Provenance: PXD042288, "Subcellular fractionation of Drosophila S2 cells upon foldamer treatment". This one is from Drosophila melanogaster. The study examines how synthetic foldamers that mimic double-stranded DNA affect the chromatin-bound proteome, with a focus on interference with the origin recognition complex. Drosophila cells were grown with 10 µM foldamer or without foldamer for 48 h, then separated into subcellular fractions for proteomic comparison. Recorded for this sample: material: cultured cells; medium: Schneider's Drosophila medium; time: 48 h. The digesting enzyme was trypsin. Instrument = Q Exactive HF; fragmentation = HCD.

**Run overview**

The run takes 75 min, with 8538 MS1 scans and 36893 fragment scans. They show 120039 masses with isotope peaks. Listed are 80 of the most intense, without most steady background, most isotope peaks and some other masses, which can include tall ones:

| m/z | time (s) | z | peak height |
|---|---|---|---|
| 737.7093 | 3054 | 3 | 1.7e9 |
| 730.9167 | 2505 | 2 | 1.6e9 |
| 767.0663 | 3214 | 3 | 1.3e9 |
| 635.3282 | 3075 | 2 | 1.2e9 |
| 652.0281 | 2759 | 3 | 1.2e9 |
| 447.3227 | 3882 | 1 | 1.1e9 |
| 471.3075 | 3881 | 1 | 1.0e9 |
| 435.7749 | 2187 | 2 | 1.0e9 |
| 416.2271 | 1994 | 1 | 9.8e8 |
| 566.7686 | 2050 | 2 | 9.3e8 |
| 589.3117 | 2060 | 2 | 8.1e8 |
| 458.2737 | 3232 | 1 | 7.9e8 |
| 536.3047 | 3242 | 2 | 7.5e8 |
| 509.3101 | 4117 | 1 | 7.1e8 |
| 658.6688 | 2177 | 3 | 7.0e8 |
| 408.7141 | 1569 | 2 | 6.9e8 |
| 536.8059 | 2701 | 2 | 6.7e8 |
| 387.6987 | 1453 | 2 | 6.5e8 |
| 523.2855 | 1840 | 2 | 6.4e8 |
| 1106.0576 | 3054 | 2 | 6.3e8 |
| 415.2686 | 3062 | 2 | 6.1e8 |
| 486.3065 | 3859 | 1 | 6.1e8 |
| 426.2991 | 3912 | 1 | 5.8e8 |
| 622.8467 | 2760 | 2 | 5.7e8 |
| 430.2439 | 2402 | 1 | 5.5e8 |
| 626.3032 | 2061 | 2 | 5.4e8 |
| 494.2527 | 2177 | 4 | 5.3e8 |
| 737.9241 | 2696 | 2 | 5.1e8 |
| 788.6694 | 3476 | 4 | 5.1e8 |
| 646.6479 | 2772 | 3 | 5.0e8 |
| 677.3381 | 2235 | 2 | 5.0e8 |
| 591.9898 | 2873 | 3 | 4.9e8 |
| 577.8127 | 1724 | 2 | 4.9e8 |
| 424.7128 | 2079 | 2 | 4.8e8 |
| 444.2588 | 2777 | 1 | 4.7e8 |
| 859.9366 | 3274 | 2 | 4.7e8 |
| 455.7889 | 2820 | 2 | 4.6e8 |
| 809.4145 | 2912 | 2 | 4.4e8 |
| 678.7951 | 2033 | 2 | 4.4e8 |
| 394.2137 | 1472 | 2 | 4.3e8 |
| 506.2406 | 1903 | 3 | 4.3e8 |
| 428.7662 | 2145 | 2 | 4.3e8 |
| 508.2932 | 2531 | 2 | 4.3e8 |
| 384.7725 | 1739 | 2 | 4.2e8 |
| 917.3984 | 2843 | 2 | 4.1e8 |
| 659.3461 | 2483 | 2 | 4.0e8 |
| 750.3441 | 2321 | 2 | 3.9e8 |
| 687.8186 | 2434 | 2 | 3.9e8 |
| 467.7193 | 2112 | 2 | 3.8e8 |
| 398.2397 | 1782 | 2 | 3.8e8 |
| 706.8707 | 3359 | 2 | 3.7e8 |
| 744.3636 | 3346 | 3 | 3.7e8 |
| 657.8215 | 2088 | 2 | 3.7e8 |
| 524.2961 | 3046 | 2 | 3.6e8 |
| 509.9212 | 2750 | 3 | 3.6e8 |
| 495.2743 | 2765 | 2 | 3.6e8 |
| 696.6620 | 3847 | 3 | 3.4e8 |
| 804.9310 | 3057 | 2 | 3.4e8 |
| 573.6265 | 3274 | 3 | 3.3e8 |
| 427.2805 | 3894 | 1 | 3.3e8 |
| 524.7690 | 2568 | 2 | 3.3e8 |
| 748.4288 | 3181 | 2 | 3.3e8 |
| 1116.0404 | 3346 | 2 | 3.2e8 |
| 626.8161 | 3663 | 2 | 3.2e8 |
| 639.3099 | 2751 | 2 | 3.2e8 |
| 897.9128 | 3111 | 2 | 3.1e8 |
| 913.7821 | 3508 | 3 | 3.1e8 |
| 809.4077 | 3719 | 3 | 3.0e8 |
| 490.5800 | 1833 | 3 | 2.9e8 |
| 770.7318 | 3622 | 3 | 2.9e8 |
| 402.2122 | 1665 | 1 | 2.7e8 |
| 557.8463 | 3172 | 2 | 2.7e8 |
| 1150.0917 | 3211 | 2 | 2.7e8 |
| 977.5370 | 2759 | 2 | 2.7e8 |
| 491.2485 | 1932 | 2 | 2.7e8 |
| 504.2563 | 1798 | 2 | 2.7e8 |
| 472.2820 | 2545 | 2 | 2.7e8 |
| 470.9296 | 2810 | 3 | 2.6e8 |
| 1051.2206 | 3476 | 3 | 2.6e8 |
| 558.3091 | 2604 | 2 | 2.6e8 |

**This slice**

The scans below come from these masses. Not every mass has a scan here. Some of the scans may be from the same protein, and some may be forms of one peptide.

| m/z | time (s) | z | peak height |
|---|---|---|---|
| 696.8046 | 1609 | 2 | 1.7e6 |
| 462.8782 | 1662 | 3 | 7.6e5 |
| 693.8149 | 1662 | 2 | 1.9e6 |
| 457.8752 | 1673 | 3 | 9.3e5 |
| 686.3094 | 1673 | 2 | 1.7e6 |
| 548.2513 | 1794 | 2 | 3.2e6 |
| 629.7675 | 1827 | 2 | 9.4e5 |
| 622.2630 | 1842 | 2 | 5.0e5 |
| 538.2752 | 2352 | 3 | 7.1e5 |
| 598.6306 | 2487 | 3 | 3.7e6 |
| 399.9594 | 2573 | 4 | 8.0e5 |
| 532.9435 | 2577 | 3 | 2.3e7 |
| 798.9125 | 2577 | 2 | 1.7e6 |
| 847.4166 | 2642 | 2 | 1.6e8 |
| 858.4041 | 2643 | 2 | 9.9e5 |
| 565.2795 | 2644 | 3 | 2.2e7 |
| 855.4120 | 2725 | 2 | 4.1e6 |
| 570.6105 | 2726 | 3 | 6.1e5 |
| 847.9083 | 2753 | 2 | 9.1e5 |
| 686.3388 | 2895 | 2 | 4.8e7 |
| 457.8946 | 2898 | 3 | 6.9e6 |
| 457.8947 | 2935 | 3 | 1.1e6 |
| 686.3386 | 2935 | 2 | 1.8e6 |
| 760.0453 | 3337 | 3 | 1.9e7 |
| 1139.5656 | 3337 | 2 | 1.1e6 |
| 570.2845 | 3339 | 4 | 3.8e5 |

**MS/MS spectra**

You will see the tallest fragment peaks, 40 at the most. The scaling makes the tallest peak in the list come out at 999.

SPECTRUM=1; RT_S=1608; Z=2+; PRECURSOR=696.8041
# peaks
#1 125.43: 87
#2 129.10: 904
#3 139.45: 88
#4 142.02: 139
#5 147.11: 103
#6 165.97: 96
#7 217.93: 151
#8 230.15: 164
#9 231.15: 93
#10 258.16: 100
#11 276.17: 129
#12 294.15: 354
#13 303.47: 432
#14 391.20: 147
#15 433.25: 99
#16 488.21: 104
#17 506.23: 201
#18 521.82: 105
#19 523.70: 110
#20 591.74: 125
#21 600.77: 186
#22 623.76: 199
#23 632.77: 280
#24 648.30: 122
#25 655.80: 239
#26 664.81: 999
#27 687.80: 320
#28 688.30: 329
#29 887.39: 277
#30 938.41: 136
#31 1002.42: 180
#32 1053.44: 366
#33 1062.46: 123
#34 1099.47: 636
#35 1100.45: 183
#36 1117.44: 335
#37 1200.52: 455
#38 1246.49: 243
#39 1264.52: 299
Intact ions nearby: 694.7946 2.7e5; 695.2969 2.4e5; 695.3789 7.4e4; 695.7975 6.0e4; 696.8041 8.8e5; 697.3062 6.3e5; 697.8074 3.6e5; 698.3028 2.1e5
Interpreted peaks:
- y_1 +K, 147.11
- y_2 +M[+15.9949], 294.15
- y_8, 887.39
- y_9 +D, 1002.42
- y_10 +D, 1117.44
- y_11 +F, 1264.52
- y_11^2, 632.77
- b_2 +KF, 276.17
- b_3 +D, 391.20
- b_4 +D, 506.23
- b_6 +AA, 648.30
- b_10, 1099.47
- b_11 +M[+15.9949], 1246.49
- b_11^2, 623.76
- y_1-H2O, 129.10
- y_2-CH4SO, 230.15
- y_10-CH4SO, 1053.44
- y_11-CH4SO, 1200.52
- y_11-CH4SO^2, 600.77
- b_2-H2O, 258.16
- b_4-H2O, 488.21
- precursor-CH4SO^2, 664.81
- precursor-H2O^2, 687.80
- precursor-NH3^2, 688.30
Suggested sequence: KFDDAAVQSDM[+15.9949]K with a sodium ion in place of a proton (+21.982 Da); the site is not settled
Posterior probability: 0.90
Alternatives: none

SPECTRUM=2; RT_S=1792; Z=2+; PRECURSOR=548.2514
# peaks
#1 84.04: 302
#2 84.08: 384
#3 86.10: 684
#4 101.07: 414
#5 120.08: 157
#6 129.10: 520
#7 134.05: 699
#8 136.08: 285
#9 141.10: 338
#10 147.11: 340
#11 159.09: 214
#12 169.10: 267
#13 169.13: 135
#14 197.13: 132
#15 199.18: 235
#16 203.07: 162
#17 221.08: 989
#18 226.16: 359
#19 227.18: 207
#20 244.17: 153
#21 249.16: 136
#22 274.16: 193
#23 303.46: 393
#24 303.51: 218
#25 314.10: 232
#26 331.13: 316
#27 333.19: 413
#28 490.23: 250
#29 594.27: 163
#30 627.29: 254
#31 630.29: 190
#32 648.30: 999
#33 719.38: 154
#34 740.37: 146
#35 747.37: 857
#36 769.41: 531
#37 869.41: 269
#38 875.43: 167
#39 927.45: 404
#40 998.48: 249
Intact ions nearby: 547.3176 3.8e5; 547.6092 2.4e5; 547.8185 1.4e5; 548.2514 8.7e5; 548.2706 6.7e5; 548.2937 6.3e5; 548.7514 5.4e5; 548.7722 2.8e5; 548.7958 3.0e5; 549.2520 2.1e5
Interpreted peaks:
- y_1 +D, 134.05
- y_2 +S, 221.08
- b_6, 648.30
- b_7 +V, 747.37
- b_8 +Q, 875.43
- y_2-H2O, 203.07
- y_3-H2O, 331.13
- b_6-H2O, 630.29
- a_7, 719.38
- immonium Q-NH3, 84.04
- immonium K-NH3, 84.08
- immonium Q, 101.07
- immonium F, 120.08
Suggested sequence: KFDDAAVQSD
Posterior probability: 0.90
Alternatives: none

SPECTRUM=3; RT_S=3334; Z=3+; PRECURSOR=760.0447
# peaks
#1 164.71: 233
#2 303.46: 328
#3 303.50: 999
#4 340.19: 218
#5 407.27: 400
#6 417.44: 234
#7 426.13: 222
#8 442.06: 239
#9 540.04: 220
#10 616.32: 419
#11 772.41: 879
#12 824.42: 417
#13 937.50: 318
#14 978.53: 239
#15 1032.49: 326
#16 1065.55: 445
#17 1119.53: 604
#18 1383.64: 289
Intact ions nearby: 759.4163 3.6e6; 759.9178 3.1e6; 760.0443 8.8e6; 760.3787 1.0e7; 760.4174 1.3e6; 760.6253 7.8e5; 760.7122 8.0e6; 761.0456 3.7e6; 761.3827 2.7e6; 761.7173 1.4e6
Interpreted peaks:
- y_5, 616.32
- y_7 +GV, 772.41
- y_9 +C[+58.0055]V, 1032.49
- y_10 +S, 1119.53
- y_12 +TY, 1383.64
- b_11-H2O, 978.53
Suggested sequence: APAVGIDLGTTYSC[+58.0055]VGVFQHGK
Posterior probability: 0.60
Alternatives: none

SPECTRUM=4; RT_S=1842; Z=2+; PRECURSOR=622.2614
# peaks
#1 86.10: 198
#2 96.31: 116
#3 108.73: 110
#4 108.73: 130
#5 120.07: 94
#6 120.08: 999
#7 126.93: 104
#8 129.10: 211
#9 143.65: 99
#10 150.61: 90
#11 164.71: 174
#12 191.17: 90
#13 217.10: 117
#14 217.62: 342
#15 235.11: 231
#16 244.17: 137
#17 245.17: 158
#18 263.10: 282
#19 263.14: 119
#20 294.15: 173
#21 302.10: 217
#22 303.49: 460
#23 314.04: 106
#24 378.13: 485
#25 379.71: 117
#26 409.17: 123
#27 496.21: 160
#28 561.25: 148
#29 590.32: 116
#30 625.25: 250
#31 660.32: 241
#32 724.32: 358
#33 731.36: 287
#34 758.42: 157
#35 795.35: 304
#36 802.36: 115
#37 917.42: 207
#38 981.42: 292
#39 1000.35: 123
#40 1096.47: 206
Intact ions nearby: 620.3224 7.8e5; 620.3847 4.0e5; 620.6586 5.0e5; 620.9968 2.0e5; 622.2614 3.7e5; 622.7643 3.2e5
Interpreted peaks:
- y_2 +M[+15.9949]K, 294.15
- y_3 +D, 409.17
- y_4 +S, 496.21
- y_5 +Q[+0.9840], 625.25
- y_6 +V, 724.32
- y_7 +A, 795.35
- y_9 +DA, 981.42
- y_10 +D, 1096.47
- b_2 +FD, 263.10
- b_3 +D, 378.13
- y_1-H2O, 129.10
- y_5-CH4SO, 561.25
- y_6-CH4SO, 660.32
- y_7-CH4SO, 731.36
- y_9-CH4SO, 917.42
- a_2, 235.11
- internal DDA, 302.10
- immonium F, 120.08
Suggested sequence: FDDAAVQ[+0.9840]SDM[+15.9949]K
Posterior probability: 0.99
Alternatives: none

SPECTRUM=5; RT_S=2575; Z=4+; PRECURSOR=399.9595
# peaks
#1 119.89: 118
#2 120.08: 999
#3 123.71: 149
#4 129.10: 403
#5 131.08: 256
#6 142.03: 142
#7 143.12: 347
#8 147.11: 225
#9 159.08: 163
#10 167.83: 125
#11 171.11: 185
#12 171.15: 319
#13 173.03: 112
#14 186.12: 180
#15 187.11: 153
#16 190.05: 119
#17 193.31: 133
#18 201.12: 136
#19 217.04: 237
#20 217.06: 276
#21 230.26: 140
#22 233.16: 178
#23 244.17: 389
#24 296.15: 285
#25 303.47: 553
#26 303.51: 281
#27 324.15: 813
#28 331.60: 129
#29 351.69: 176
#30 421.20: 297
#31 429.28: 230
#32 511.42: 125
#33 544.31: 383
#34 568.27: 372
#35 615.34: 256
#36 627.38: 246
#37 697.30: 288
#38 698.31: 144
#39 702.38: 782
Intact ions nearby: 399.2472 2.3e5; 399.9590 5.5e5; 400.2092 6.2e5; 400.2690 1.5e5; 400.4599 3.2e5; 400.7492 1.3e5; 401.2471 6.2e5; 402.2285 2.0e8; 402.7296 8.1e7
Interpreted peaks:
- y_1 +K, 147.11
- y_2 +P, 244.17
- y_4 +GK, 429.28
- y_5 +D, 544.31
- y_6 +A, 615.34
- y_7 +S, 702.38
- y_7^2, 351.69
- b_2 +HW, 324.15
- b_3 +P, 421.20
- b_4 +F, 568.27
- b_5 +E, 697.30
- y_1-H2O, 129.10
- a_2, 296.15
- internal SA-CO, 131.08
- internal SA, 159.08
- internal GK, 186.12
- internal VS, 187.11
- immonium F, 120.08
Suggested sequence: HWPFEVVSADGKPK
Posterior probability: 0.99
Alternatives: none

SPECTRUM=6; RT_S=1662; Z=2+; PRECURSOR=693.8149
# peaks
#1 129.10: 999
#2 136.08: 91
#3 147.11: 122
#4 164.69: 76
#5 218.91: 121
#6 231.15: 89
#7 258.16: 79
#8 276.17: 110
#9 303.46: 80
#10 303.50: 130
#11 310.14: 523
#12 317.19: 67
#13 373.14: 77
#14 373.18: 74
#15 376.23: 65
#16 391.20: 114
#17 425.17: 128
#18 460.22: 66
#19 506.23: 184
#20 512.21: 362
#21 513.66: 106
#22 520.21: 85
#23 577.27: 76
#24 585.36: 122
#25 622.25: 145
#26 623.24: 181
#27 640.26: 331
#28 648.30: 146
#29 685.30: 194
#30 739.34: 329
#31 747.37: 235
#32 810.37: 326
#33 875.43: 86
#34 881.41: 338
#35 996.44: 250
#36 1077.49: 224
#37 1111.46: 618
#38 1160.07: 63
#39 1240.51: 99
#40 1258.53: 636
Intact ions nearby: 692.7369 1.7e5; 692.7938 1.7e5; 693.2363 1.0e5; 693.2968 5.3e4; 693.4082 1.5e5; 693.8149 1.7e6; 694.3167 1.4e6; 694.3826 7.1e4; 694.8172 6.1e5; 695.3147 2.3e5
Compared with scan 2, this peptide measures about 291.13 Da heavier. The peaks in common include scan 2's b_6, b_7 and b_8. Shifted by that mass: that scan's y_1 to 425.17 (y_3 here), y_2 to 512.21 (y_4 here).
Interpreted peaks:
- y_1 +K, 147.11
- y_2 +M[+31.9898], 310.14
- y_3 +D, 425.17
- y_4 +S, 512.21
- y_5 +Q, 640.26
- y_6 +V, 739.34
- y_7 +A, 810.37
- y_8 +A, 881.41
- y_9 +D, 996.44
- y_10 +D, 1111.46
- y_11 +F, 1258.53
- b_2 +KF, 276.17
- b_3 +D, 391.20
- b_4 +D, 506.23
- b_5 +A, 577.27
- b_6 +A, 648.30
- b_7 +V, 747.37
- b_8 +Q, 875.43
- b_10 +SD, 1077.49
- b_11 +M[+31.9898], 1240.51
- y_1-H2O, 129.10
- y_5-H2O, 622.25
- y_5-NH3, 623.24
- b_2-H2O, 258.16
- b_3-H2O, 373.18
- precursor-NH3^2, 685.30
- internal DDAA, 373.14
Suggested sequence: KFDDAAVQSDM[+31.9898]K
Posterior probability: 0.90
Alternatives: none

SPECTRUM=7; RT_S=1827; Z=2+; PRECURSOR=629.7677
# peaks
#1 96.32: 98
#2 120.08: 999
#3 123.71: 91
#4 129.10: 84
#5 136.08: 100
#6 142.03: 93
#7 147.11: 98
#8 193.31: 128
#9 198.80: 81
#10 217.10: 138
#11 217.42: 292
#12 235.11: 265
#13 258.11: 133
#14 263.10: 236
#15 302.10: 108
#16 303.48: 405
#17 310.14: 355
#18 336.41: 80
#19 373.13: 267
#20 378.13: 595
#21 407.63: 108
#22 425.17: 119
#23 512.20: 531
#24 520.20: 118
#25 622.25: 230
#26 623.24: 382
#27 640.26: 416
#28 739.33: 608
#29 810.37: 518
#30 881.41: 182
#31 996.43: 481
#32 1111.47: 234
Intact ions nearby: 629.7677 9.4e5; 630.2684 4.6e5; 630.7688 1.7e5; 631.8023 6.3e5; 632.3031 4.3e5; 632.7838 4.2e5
Relative to scan 6, this peptide measures about 128.09 Da lighter. The peaks in common include scan 6's y_3, y_4, y_5, y_6, y_7, y_8, y_9 and y_10. Moved by the same mass: scan 6's b_3 to 263.10 (b_2 here), b_4 to 378.13 (b_3 here), b_6 to 520.20 (b_5 here).
Interpreted peaks:
- y_1 +K, 147.11
- y_2 +M[+31.9898], 310.14
- y_3 +D, 425.17
- y_4 +S, 512.20
- y_5 +Q, 640.26
- y_6 +V, 739.33
- y_7 +A, 810.37
- y_8 +A, 881.41
- y_9 +D, 996.43
- y_10 +D, 1111.47
- b_2 +FD, 263.10
- b_3 +D, 378.13
- b_5 +AA, 520.20
- y_1-H2O, 129.10
- y_5-H2O, 622.25
- y_5-NH3, 623.24
- a_2, 235.11
- internal DAA, 258.11
- internal DDA, 302.10
- internal DDAA, 373.13
- immonium F, 120.08
Suggested sequence: FDDAAVQSDM[+31.9898]K
Posterior probability: 0.90
Alternatives: none

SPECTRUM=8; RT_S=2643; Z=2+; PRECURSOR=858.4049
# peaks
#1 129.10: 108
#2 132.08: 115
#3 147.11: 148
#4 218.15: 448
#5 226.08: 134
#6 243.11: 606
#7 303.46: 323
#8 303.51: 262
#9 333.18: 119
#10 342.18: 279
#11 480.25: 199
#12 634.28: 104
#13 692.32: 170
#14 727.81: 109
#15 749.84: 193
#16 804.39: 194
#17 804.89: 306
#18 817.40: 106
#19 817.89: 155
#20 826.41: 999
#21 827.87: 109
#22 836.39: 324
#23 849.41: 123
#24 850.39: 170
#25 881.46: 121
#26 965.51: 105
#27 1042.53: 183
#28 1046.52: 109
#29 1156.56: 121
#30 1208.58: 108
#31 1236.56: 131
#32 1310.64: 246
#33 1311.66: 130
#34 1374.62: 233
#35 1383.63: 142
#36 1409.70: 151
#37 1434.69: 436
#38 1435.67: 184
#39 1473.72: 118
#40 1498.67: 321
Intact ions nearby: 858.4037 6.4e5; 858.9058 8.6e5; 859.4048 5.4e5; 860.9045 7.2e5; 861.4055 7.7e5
Interpreted peaks: none
Suggested sequence: unknown

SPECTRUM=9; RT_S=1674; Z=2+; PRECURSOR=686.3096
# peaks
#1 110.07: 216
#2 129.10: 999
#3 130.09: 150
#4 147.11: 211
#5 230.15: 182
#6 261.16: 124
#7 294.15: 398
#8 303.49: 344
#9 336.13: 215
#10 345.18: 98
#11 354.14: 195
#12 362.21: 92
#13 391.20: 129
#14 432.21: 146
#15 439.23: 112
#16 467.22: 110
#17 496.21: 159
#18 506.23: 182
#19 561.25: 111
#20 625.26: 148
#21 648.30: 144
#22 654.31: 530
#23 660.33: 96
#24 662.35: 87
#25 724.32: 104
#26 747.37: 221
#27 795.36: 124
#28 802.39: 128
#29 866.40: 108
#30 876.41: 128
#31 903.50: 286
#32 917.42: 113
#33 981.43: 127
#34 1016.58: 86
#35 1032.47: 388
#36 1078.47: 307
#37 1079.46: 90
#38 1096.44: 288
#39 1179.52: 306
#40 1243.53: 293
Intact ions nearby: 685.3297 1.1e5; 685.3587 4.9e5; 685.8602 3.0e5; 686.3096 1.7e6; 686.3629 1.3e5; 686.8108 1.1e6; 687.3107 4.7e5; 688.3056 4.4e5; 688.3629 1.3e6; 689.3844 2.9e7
Compared with scan 4, this peptide measures about 128.10 Da heavier. Shared peaks include scan 4's y_2, y_4, y_5, y_6, y_7, y_9 and y_10. Shifted by that mass: scan 4's b_2 to 391.20 (b_3 here), b_3 to 506.23 (b_4 here).
Interpreted peaks:
- y_1 +K, 147.11
- y_2 +M[+15.9949], 294.15
- y_4 +SD, 496.21
- y_5 +Q[+0.9840], 625.26
- y_6 +V, 724.32
- y_7 +A, 795.36
- y_8 +A, 866.40
- y_9 +D, 981.43
- y_10 +D, 1096.44
- y_11 +F, 1243.53
- b_3 +KFD, 391.20
- b_4 +D, 506.23
- b_6 +AA, 648.30
- b_7 +V, 747.37
- b_8 +Q[+0.9840], 876.41
- b_10 +SD, 1078.47
- y_1-H2O, 129.10
- y_1-NH3, 130.09
- y_2-CH4SO, 230.15
- y_3-CH4SO, 345.18
- y_4-CH4SO, 432.21
- y_5-CH4SO, 561.25
- y_8-CH4SO, 802.39
- y_9-CH4SO, 917.42
- y_11-CH4SO, 1179.52
- precursor-CH4SO^2, 654.31
Suggested sequence: KFDDAAVQ[+0.9840]SDM[+15.9949]K
Posterior probability: 0.99
Alternatives: none

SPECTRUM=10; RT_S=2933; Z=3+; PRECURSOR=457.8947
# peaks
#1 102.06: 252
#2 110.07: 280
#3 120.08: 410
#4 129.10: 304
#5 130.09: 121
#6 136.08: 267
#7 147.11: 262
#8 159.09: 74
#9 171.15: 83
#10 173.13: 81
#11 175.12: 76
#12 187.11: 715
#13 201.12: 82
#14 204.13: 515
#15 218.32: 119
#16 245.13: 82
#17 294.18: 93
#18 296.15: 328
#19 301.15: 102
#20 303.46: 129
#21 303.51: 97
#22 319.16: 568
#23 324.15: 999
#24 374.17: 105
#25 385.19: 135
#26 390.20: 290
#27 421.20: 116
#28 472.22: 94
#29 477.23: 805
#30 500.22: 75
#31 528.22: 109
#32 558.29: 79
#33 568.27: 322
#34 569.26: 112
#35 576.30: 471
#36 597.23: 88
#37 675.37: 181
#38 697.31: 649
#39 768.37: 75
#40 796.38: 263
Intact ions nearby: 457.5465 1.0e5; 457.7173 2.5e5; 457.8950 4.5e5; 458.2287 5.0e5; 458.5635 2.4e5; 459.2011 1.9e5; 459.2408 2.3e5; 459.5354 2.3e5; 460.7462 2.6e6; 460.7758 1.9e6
Relative to scan 5, this peptide measures about 225.15 Da lighter. Recurring here: that scan's b_2, b_3, b_4, b_5 and y_1. Shifted by that mass: scan 5's y_4 to 204.13 (y_2 here), y_5 to 319.16 (y_3 here), y_6 to 390.20 (y_4 here), y_7 to 477.23 (y_5 here).
Interpreted peaks:
- y_1 +K, 147.11
- y_2 +G, 204.13
- y_3 +D, 319.16
- y_4 +A, 390.20
- y_5 +S, 477.23
- y_6 +V, 576.30
- y_7 +V, 675.37
- b_2 +HW, 324.15
- b_3 +P, 421.20
- b_4 +F, 568.27
- b_5 +E, 697.31
- b_6 +V, 796.38
- y_1-H2O, 129.10
- y_1-NH3, 130.09
- y_2-NH3, 187.11
- y_3-H2O, 301.15
- y_6-H2O, 558.29
- a_2, 296.15
- internal PF, 245.13
- internal PFE, 374.17
- immonium E, 102.06
- immonium H, 110.07
- immonium F, 120.08
- immonium W, 159.09
Suggested sequence: HWPFEVVSADGK
Posterior probability: 0.99
Alternatives: none

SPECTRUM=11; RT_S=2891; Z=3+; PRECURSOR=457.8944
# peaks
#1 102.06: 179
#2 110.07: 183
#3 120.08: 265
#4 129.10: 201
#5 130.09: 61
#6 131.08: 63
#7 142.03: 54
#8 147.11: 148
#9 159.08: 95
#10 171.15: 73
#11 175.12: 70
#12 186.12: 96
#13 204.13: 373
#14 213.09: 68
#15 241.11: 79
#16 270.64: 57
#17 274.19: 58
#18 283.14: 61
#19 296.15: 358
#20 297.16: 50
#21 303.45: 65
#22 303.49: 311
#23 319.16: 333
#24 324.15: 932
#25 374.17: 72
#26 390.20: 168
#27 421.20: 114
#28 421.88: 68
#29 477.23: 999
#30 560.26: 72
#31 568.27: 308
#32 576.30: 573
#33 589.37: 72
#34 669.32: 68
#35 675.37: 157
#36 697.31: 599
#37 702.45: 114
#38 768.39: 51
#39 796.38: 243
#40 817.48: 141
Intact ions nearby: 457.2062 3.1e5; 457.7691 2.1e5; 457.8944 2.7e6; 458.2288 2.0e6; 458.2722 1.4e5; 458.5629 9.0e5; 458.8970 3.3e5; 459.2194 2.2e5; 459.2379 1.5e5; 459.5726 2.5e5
Same precursor as scan 10. Recurring here: scan 10's b_6, y_1, y_2, y_3, y_4, y_5, y_6 and y_7.
Interpreted peaks:
- y_1 +K, 147.11
- y_2 +G, 204.13
- y_3 +D, 319.16
- y_4 +A, 390.20
- y_5 +S, 477.23
- y_6 +V, 576.30
- y_7 +V, 675.37
- b_2 +HW, 324.15
- b_3 +P, 421.20
- b_4 +F, 568.27
- b_5 +E, 697.31
- b_6 +V, 796.38
- y_1-H2O, 129.10
- y_1-NH3, 130.09
- y_2-H2O, 186.12
- a_2, 296.15
- a_5, 669.32
- a_6, 768.39
- internal SA-CO, 131.08
- internal SA, 159.08
- internal PFE, 374.17
- immonium E, 102.06
- immonium H, 110.07
- immonium F, 120.08
Suggested sequence: HWPFEVVSADGK
Posterior probability: 0.99
Alternatives: none

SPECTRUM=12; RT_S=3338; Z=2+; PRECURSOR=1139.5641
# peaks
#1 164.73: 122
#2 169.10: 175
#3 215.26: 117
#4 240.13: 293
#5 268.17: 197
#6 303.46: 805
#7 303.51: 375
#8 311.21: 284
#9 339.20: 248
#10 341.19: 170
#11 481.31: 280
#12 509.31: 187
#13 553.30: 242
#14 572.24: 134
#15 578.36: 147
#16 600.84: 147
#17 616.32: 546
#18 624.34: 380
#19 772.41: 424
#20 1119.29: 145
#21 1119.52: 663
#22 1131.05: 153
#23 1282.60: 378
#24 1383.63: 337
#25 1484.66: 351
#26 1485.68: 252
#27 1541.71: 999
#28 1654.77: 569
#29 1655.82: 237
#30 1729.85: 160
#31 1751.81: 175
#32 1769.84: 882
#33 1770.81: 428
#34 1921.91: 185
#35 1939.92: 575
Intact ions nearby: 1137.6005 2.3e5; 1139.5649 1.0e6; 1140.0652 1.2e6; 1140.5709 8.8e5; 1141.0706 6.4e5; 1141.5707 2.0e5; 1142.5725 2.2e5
Interpreted peaks:
- y_3 +HGK, 341.19
- y_5 +FQ, 616.32
- y_7 +GV, 772.41
- y_10 +SC[+58.0055]V, 1119.52
- y_11 +Y, 1282.60
- y_12 +T, 1383.63
- y_13 +T, 1484.66
- y_14 +G, 1541.71
- y_15 +L, 1654.77
- y_16 +D, 1769.84
- y_18 +GI, 1939.92
- b_2 +AP, 169.10
- b_3 +A, 240.13
- b_4 +V, 339.20
- b_6 +GI, 509.31
- b_7 +D, 624.34
- y_16-H2O, 1751.81
- y_18-H2O, 1921.91
- a_4, 311.21
- a_6, 481.31
- precursor-NH3^2, 1131.05
- internal PAV, 268.17
- internal PAVGID, 553.30
Suggested sequence: APAVGIDLGTTYSC[+58.0055]VGVFQHGK
Posterior probability: 0.90
Alternatives: none

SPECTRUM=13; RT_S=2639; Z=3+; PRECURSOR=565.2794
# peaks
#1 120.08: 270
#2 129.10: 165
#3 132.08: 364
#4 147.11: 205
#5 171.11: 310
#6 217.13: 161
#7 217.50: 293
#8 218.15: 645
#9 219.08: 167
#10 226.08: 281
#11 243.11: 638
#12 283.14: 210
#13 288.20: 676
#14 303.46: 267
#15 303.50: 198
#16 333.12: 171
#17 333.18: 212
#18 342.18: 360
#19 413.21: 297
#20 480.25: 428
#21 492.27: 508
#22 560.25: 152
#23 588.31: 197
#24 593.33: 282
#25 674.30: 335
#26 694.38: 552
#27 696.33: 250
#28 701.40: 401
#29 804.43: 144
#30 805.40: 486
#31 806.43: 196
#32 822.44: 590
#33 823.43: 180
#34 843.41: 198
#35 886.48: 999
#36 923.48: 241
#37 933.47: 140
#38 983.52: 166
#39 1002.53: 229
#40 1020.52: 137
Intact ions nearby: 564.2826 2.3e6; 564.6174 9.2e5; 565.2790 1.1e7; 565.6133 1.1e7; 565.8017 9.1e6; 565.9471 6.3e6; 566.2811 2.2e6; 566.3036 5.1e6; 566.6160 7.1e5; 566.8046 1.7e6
Interpreted peaks:
- y_1 +K, 147.11
- y_2 +A, 218.15
- y_3 +D, 333.18
- y_4 +F, 480.25
- y_5 +I, 593.33
- y_6 +T, 694.38
- y_7 +Q, 822.44
- y_8 +T, 923.48
- b_2 +NQ, 243.11
- b_3 +V, 342.18
- b_4 +A, 413.21
- b_5 +M[+15.9949], 560.25
- b_6 +N, 674.30
- y_1-H2O, 129.10
- y_7-H2O, 804.43
- y_7-NH3, 805.40
- y_9-H2O, 1002.53
- b_2-NH3, 226.08
- internal VA, 171.11
- internal AM[+15.9949], 219.08
- internal AM[+15.9949]N, 333.12
- immonium F, 120.08
Suggested sequence: NQVAM[+15.9949]NPTQTIFDAK
Posterior probability: 0.99
Alternatives: none
Another precursor seems to contribute: FPGQLNADLR (2+, m/z 565.80): y_2 288.20, y_5 588.31, y_6 701.40, y_8 886.48, y_9 983.52

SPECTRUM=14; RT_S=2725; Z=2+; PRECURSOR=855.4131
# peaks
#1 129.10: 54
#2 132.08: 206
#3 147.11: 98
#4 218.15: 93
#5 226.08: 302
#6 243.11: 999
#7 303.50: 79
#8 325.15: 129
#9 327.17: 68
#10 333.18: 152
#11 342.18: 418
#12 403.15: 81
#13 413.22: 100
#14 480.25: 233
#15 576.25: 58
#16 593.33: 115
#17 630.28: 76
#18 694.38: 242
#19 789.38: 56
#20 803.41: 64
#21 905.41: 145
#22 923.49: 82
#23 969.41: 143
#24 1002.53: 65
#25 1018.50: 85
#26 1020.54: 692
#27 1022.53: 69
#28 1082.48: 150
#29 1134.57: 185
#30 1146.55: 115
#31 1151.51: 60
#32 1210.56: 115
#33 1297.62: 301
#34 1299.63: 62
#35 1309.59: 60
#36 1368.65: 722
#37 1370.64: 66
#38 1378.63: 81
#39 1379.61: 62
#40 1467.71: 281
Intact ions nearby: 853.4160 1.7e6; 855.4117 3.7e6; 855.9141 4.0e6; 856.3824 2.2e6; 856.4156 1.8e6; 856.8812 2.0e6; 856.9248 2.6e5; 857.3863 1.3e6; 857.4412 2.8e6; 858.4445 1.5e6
Against scan 13, the neutral mass is about 16.00 Da heavier. The peaks in common include that scan's b_4, y_1, y_2, y_3, y_4, y_5, y_6 and y_8. Shifted by that mass: that scan's b_5 to 576.25.
Interpreted peaks:
- y_1 +K, 147.11
- y_2 +A, 218.15
- y_3 +D, 333.18
- y_4 +F, 480.25
- y_5 +I, 593.33
- y_6 +T, 694.38
- y_8 +TQ, 923.49
- y_9 +P, 1020.54
- y_10 +N, 1134.57
- y_11 +M[+31.9898], 1297.62
- y_12 +A, 1368.65
- y_13 +V, 1467.71
- b_2 +NQ, 243.11
- b_3 +V, 342.18
- b_4 +A, 413.22
- b_5 +M[+31.9898], 576.25
- y_1-H2O, 129.10
- y_9-H2O, 1002.53
- y_14-H2O^2, 789.38
- b_2-NH3, 226.08
- b_3-NH3, 325.15
- internal PTQ, 327.17
Suggested sequence: NQVAM[+31.9898]NPTQTIFDAK
Posterior probability: 0.90
Alternatives: none

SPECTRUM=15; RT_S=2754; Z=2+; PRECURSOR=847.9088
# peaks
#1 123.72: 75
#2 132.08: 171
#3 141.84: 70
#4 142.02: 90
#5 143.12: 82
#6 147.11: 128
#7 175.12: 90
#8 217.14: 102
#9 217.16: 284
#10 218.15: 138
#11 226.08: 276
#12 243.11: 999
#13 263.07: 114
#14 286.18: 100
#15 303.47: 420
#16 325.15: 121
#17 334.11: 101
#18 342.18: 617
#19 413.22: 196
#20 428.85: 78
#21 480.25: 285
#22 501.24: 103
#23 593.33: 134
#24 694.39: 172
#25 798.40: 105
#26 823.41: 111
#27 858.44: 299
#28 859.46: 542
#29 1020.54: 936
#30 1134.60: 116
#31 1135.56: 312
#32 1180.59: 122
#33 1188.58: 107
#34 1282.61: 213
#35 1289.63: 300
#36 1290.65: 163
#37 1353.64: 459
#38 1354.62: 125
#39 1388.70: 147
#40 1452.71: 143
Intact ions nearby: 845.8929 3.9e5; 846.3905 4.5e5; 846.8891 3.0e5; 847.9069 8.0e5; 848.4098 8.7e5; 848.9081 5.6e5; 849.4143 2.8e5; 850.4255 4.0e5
Relative to scan 13, the neutral mass is about 0.99 Da heavier. The peaks in common include scan 13's b_2, b_3, b_4, y_1, y_2, y_4, y_5 and y_6.
Interpreted peaks:
- y_1 +K, 147.11
- y_2 +A, 218.15
- y_4 +FD, 480.25
- y_5 +I, 593.33
- y_6 +T, 694.39
- y_9 +PTQ, 1020.54
- y_10 +N[+0.9840], 1135.56
- y_11 +M[+15.9949], 1282.61
- y_12 +A, 1353.64
- y_13 +V, 1452.71
- b_2 +NQ, 243.11
- b_3 +V, 342.18
- b_4 +A, 413.22
- y_13-CH4SO, 1388.70
- b_2-NH3, 226.08
- b_3-NH3, 325.15
- internal M[+15.9949]N[+0.9840], 263.07
- internal AM[+15.9949]N[+0.9840], 334.11
Suggested sequence: NQVAM[+15.9949]N[+0.9840]PTQTIFDAK
Posterior probability: 0.98
Alternatives: none

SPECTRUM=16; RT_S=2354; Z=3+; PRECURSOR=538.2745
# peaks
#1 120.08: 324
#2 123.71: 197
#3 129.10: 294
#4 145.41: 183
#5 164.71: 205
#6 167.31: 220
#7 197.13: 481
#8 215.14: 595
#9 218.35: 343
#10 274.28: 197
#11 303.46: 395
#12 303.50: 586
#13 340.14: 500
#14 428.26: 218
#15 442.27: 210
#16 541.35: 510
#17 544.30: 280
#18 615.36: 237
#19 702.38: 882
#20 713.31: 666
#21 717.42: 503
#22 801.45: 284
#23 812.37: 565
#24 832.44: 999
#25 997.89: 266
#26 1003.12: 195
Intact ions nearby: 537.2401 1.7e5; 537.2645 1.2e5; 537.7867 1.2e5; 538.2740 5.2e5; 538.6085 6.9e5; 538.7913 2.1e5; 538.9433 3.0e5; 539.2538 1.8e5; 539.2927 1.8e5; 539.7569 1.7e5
Interpreted peaks:
- y_5, 544.30
- y_7 +SA, 702.38
- y_8 +V, 801.45
- b_2 +HW[+15.9949], 340.14
- b_5 +PFE, 713.31
- b_6 +V, 812.37
- y_1-H2O, 129.10
- immonium F, 120.08
Suggested sequence: HW[+15.9949]PFEVVSADGKPK
Posterior probability: 0.40
Alternatives: none

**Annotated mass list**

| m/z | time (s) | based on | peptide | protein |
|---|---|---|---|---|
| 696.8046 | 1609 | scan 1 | KFDDAAVQSDM[+15.9949]K with a sodium ion in place of a proton (+21.982 Da) (unlocalised) | Hsc70-4 |
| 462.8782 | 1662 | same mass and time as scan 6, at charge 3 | KFDDAAVQSDM[+31.9898]K | Hsc70-4 |
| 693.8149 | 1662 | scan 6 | KFDDAAVQSDM[+31.9898]K | Hsc70-4 |
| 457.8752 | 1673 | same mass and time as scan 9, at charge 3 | KFDDAAVQ[+0.9840]SDM[+15.9949]K | Hsc70-4 |
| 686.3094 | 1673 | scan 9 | KFDDAAVQ[+0.9840]SDM[+15.9949]K | Hsc70-4 |
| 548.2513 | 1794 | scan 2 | KFDDAAVQSD | Hsc70-4 |
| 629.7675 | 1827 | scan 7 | FDDAAVQSDM[+31.9898]K | Hsc70-4 |
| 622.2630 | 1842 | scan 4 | FDDAAVQ[+0.9840]SDM[+15.9949]K | Hsc70-4 |
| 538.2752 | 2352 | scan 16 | HW[+15.9949]PFEVVSADGKPK (only a guess) | Hsc70-4, if the peptide is right |
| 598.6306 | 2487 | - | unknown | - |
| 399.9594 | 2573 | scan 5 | HWPFEVVSADGKPK | Hsc70-4 |
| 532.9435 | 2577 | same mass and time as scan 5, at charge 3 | HWPFEVVSADGKPK | Hsc70-4 |
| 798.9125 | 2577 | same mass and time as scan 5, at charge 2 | HWPFEVVSADGKPK | Hsc70-4 |
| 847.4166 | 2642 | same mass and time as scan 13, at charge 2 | NQVAM[+15.9949]NPTQTIFDAK | Hsc70-4 |
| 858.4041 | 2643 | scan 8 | unknown | - |
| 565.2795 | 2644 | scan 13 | NQVAM[+15.9949]NPTQTIFDAK | Hsc70-4 |
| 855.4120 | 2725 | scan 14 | NQVAM[+31.9898]NPTQTIFDAK | Hsc70-4 |
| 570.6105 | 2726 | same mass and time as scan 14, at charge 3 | NQVAM[+31.9898]NPTQTIFDAK | Hsc70-4 |
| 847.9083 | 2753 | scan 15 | NQVAM[+15.9949]N[+0.9840]PTQTIFDAK | Hsc70-4 |
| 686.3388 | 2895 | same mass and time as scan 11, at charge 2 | HWPFEVVSADGK | Hsc70-4 |
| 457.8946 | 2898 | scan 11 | HWPFEVVSADGK | Hsc70-4 |
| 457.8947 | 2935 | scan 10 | HWPFEVVSADGK | Hsc70-4 |
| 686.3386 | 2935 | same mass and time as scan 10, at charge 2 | HWPFEVVSADGK | Hsc70-4 |
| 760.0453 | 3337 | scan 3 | APAVGIDLGTTYSC[+58.0055]VGVFQHGK (uncertain) | Hsc70-4, if the peptide is right |
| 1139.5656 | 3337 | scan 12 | APAVGIDLGTTYSC[+58.0055]VGVFQHGK | Hsc70-4 |
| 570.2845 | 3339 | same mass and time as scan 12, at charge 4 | APAVGIDLGTTYSC[+58.0055]VGVFQHGK | Hsc70-4 |

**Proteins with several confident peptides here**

- Scans 1, 2, 4, 5, 6, 7, 9, 10, 11, 12, 13, 14 and 15: 7 peptides of Heat shock 70 kDa protein cognate 4 (Hsc70-4, P11147). These scans cover residues 4-25, 57-71 and 77-102 of its 651 residues. Scans 3 and 16 may belong here too.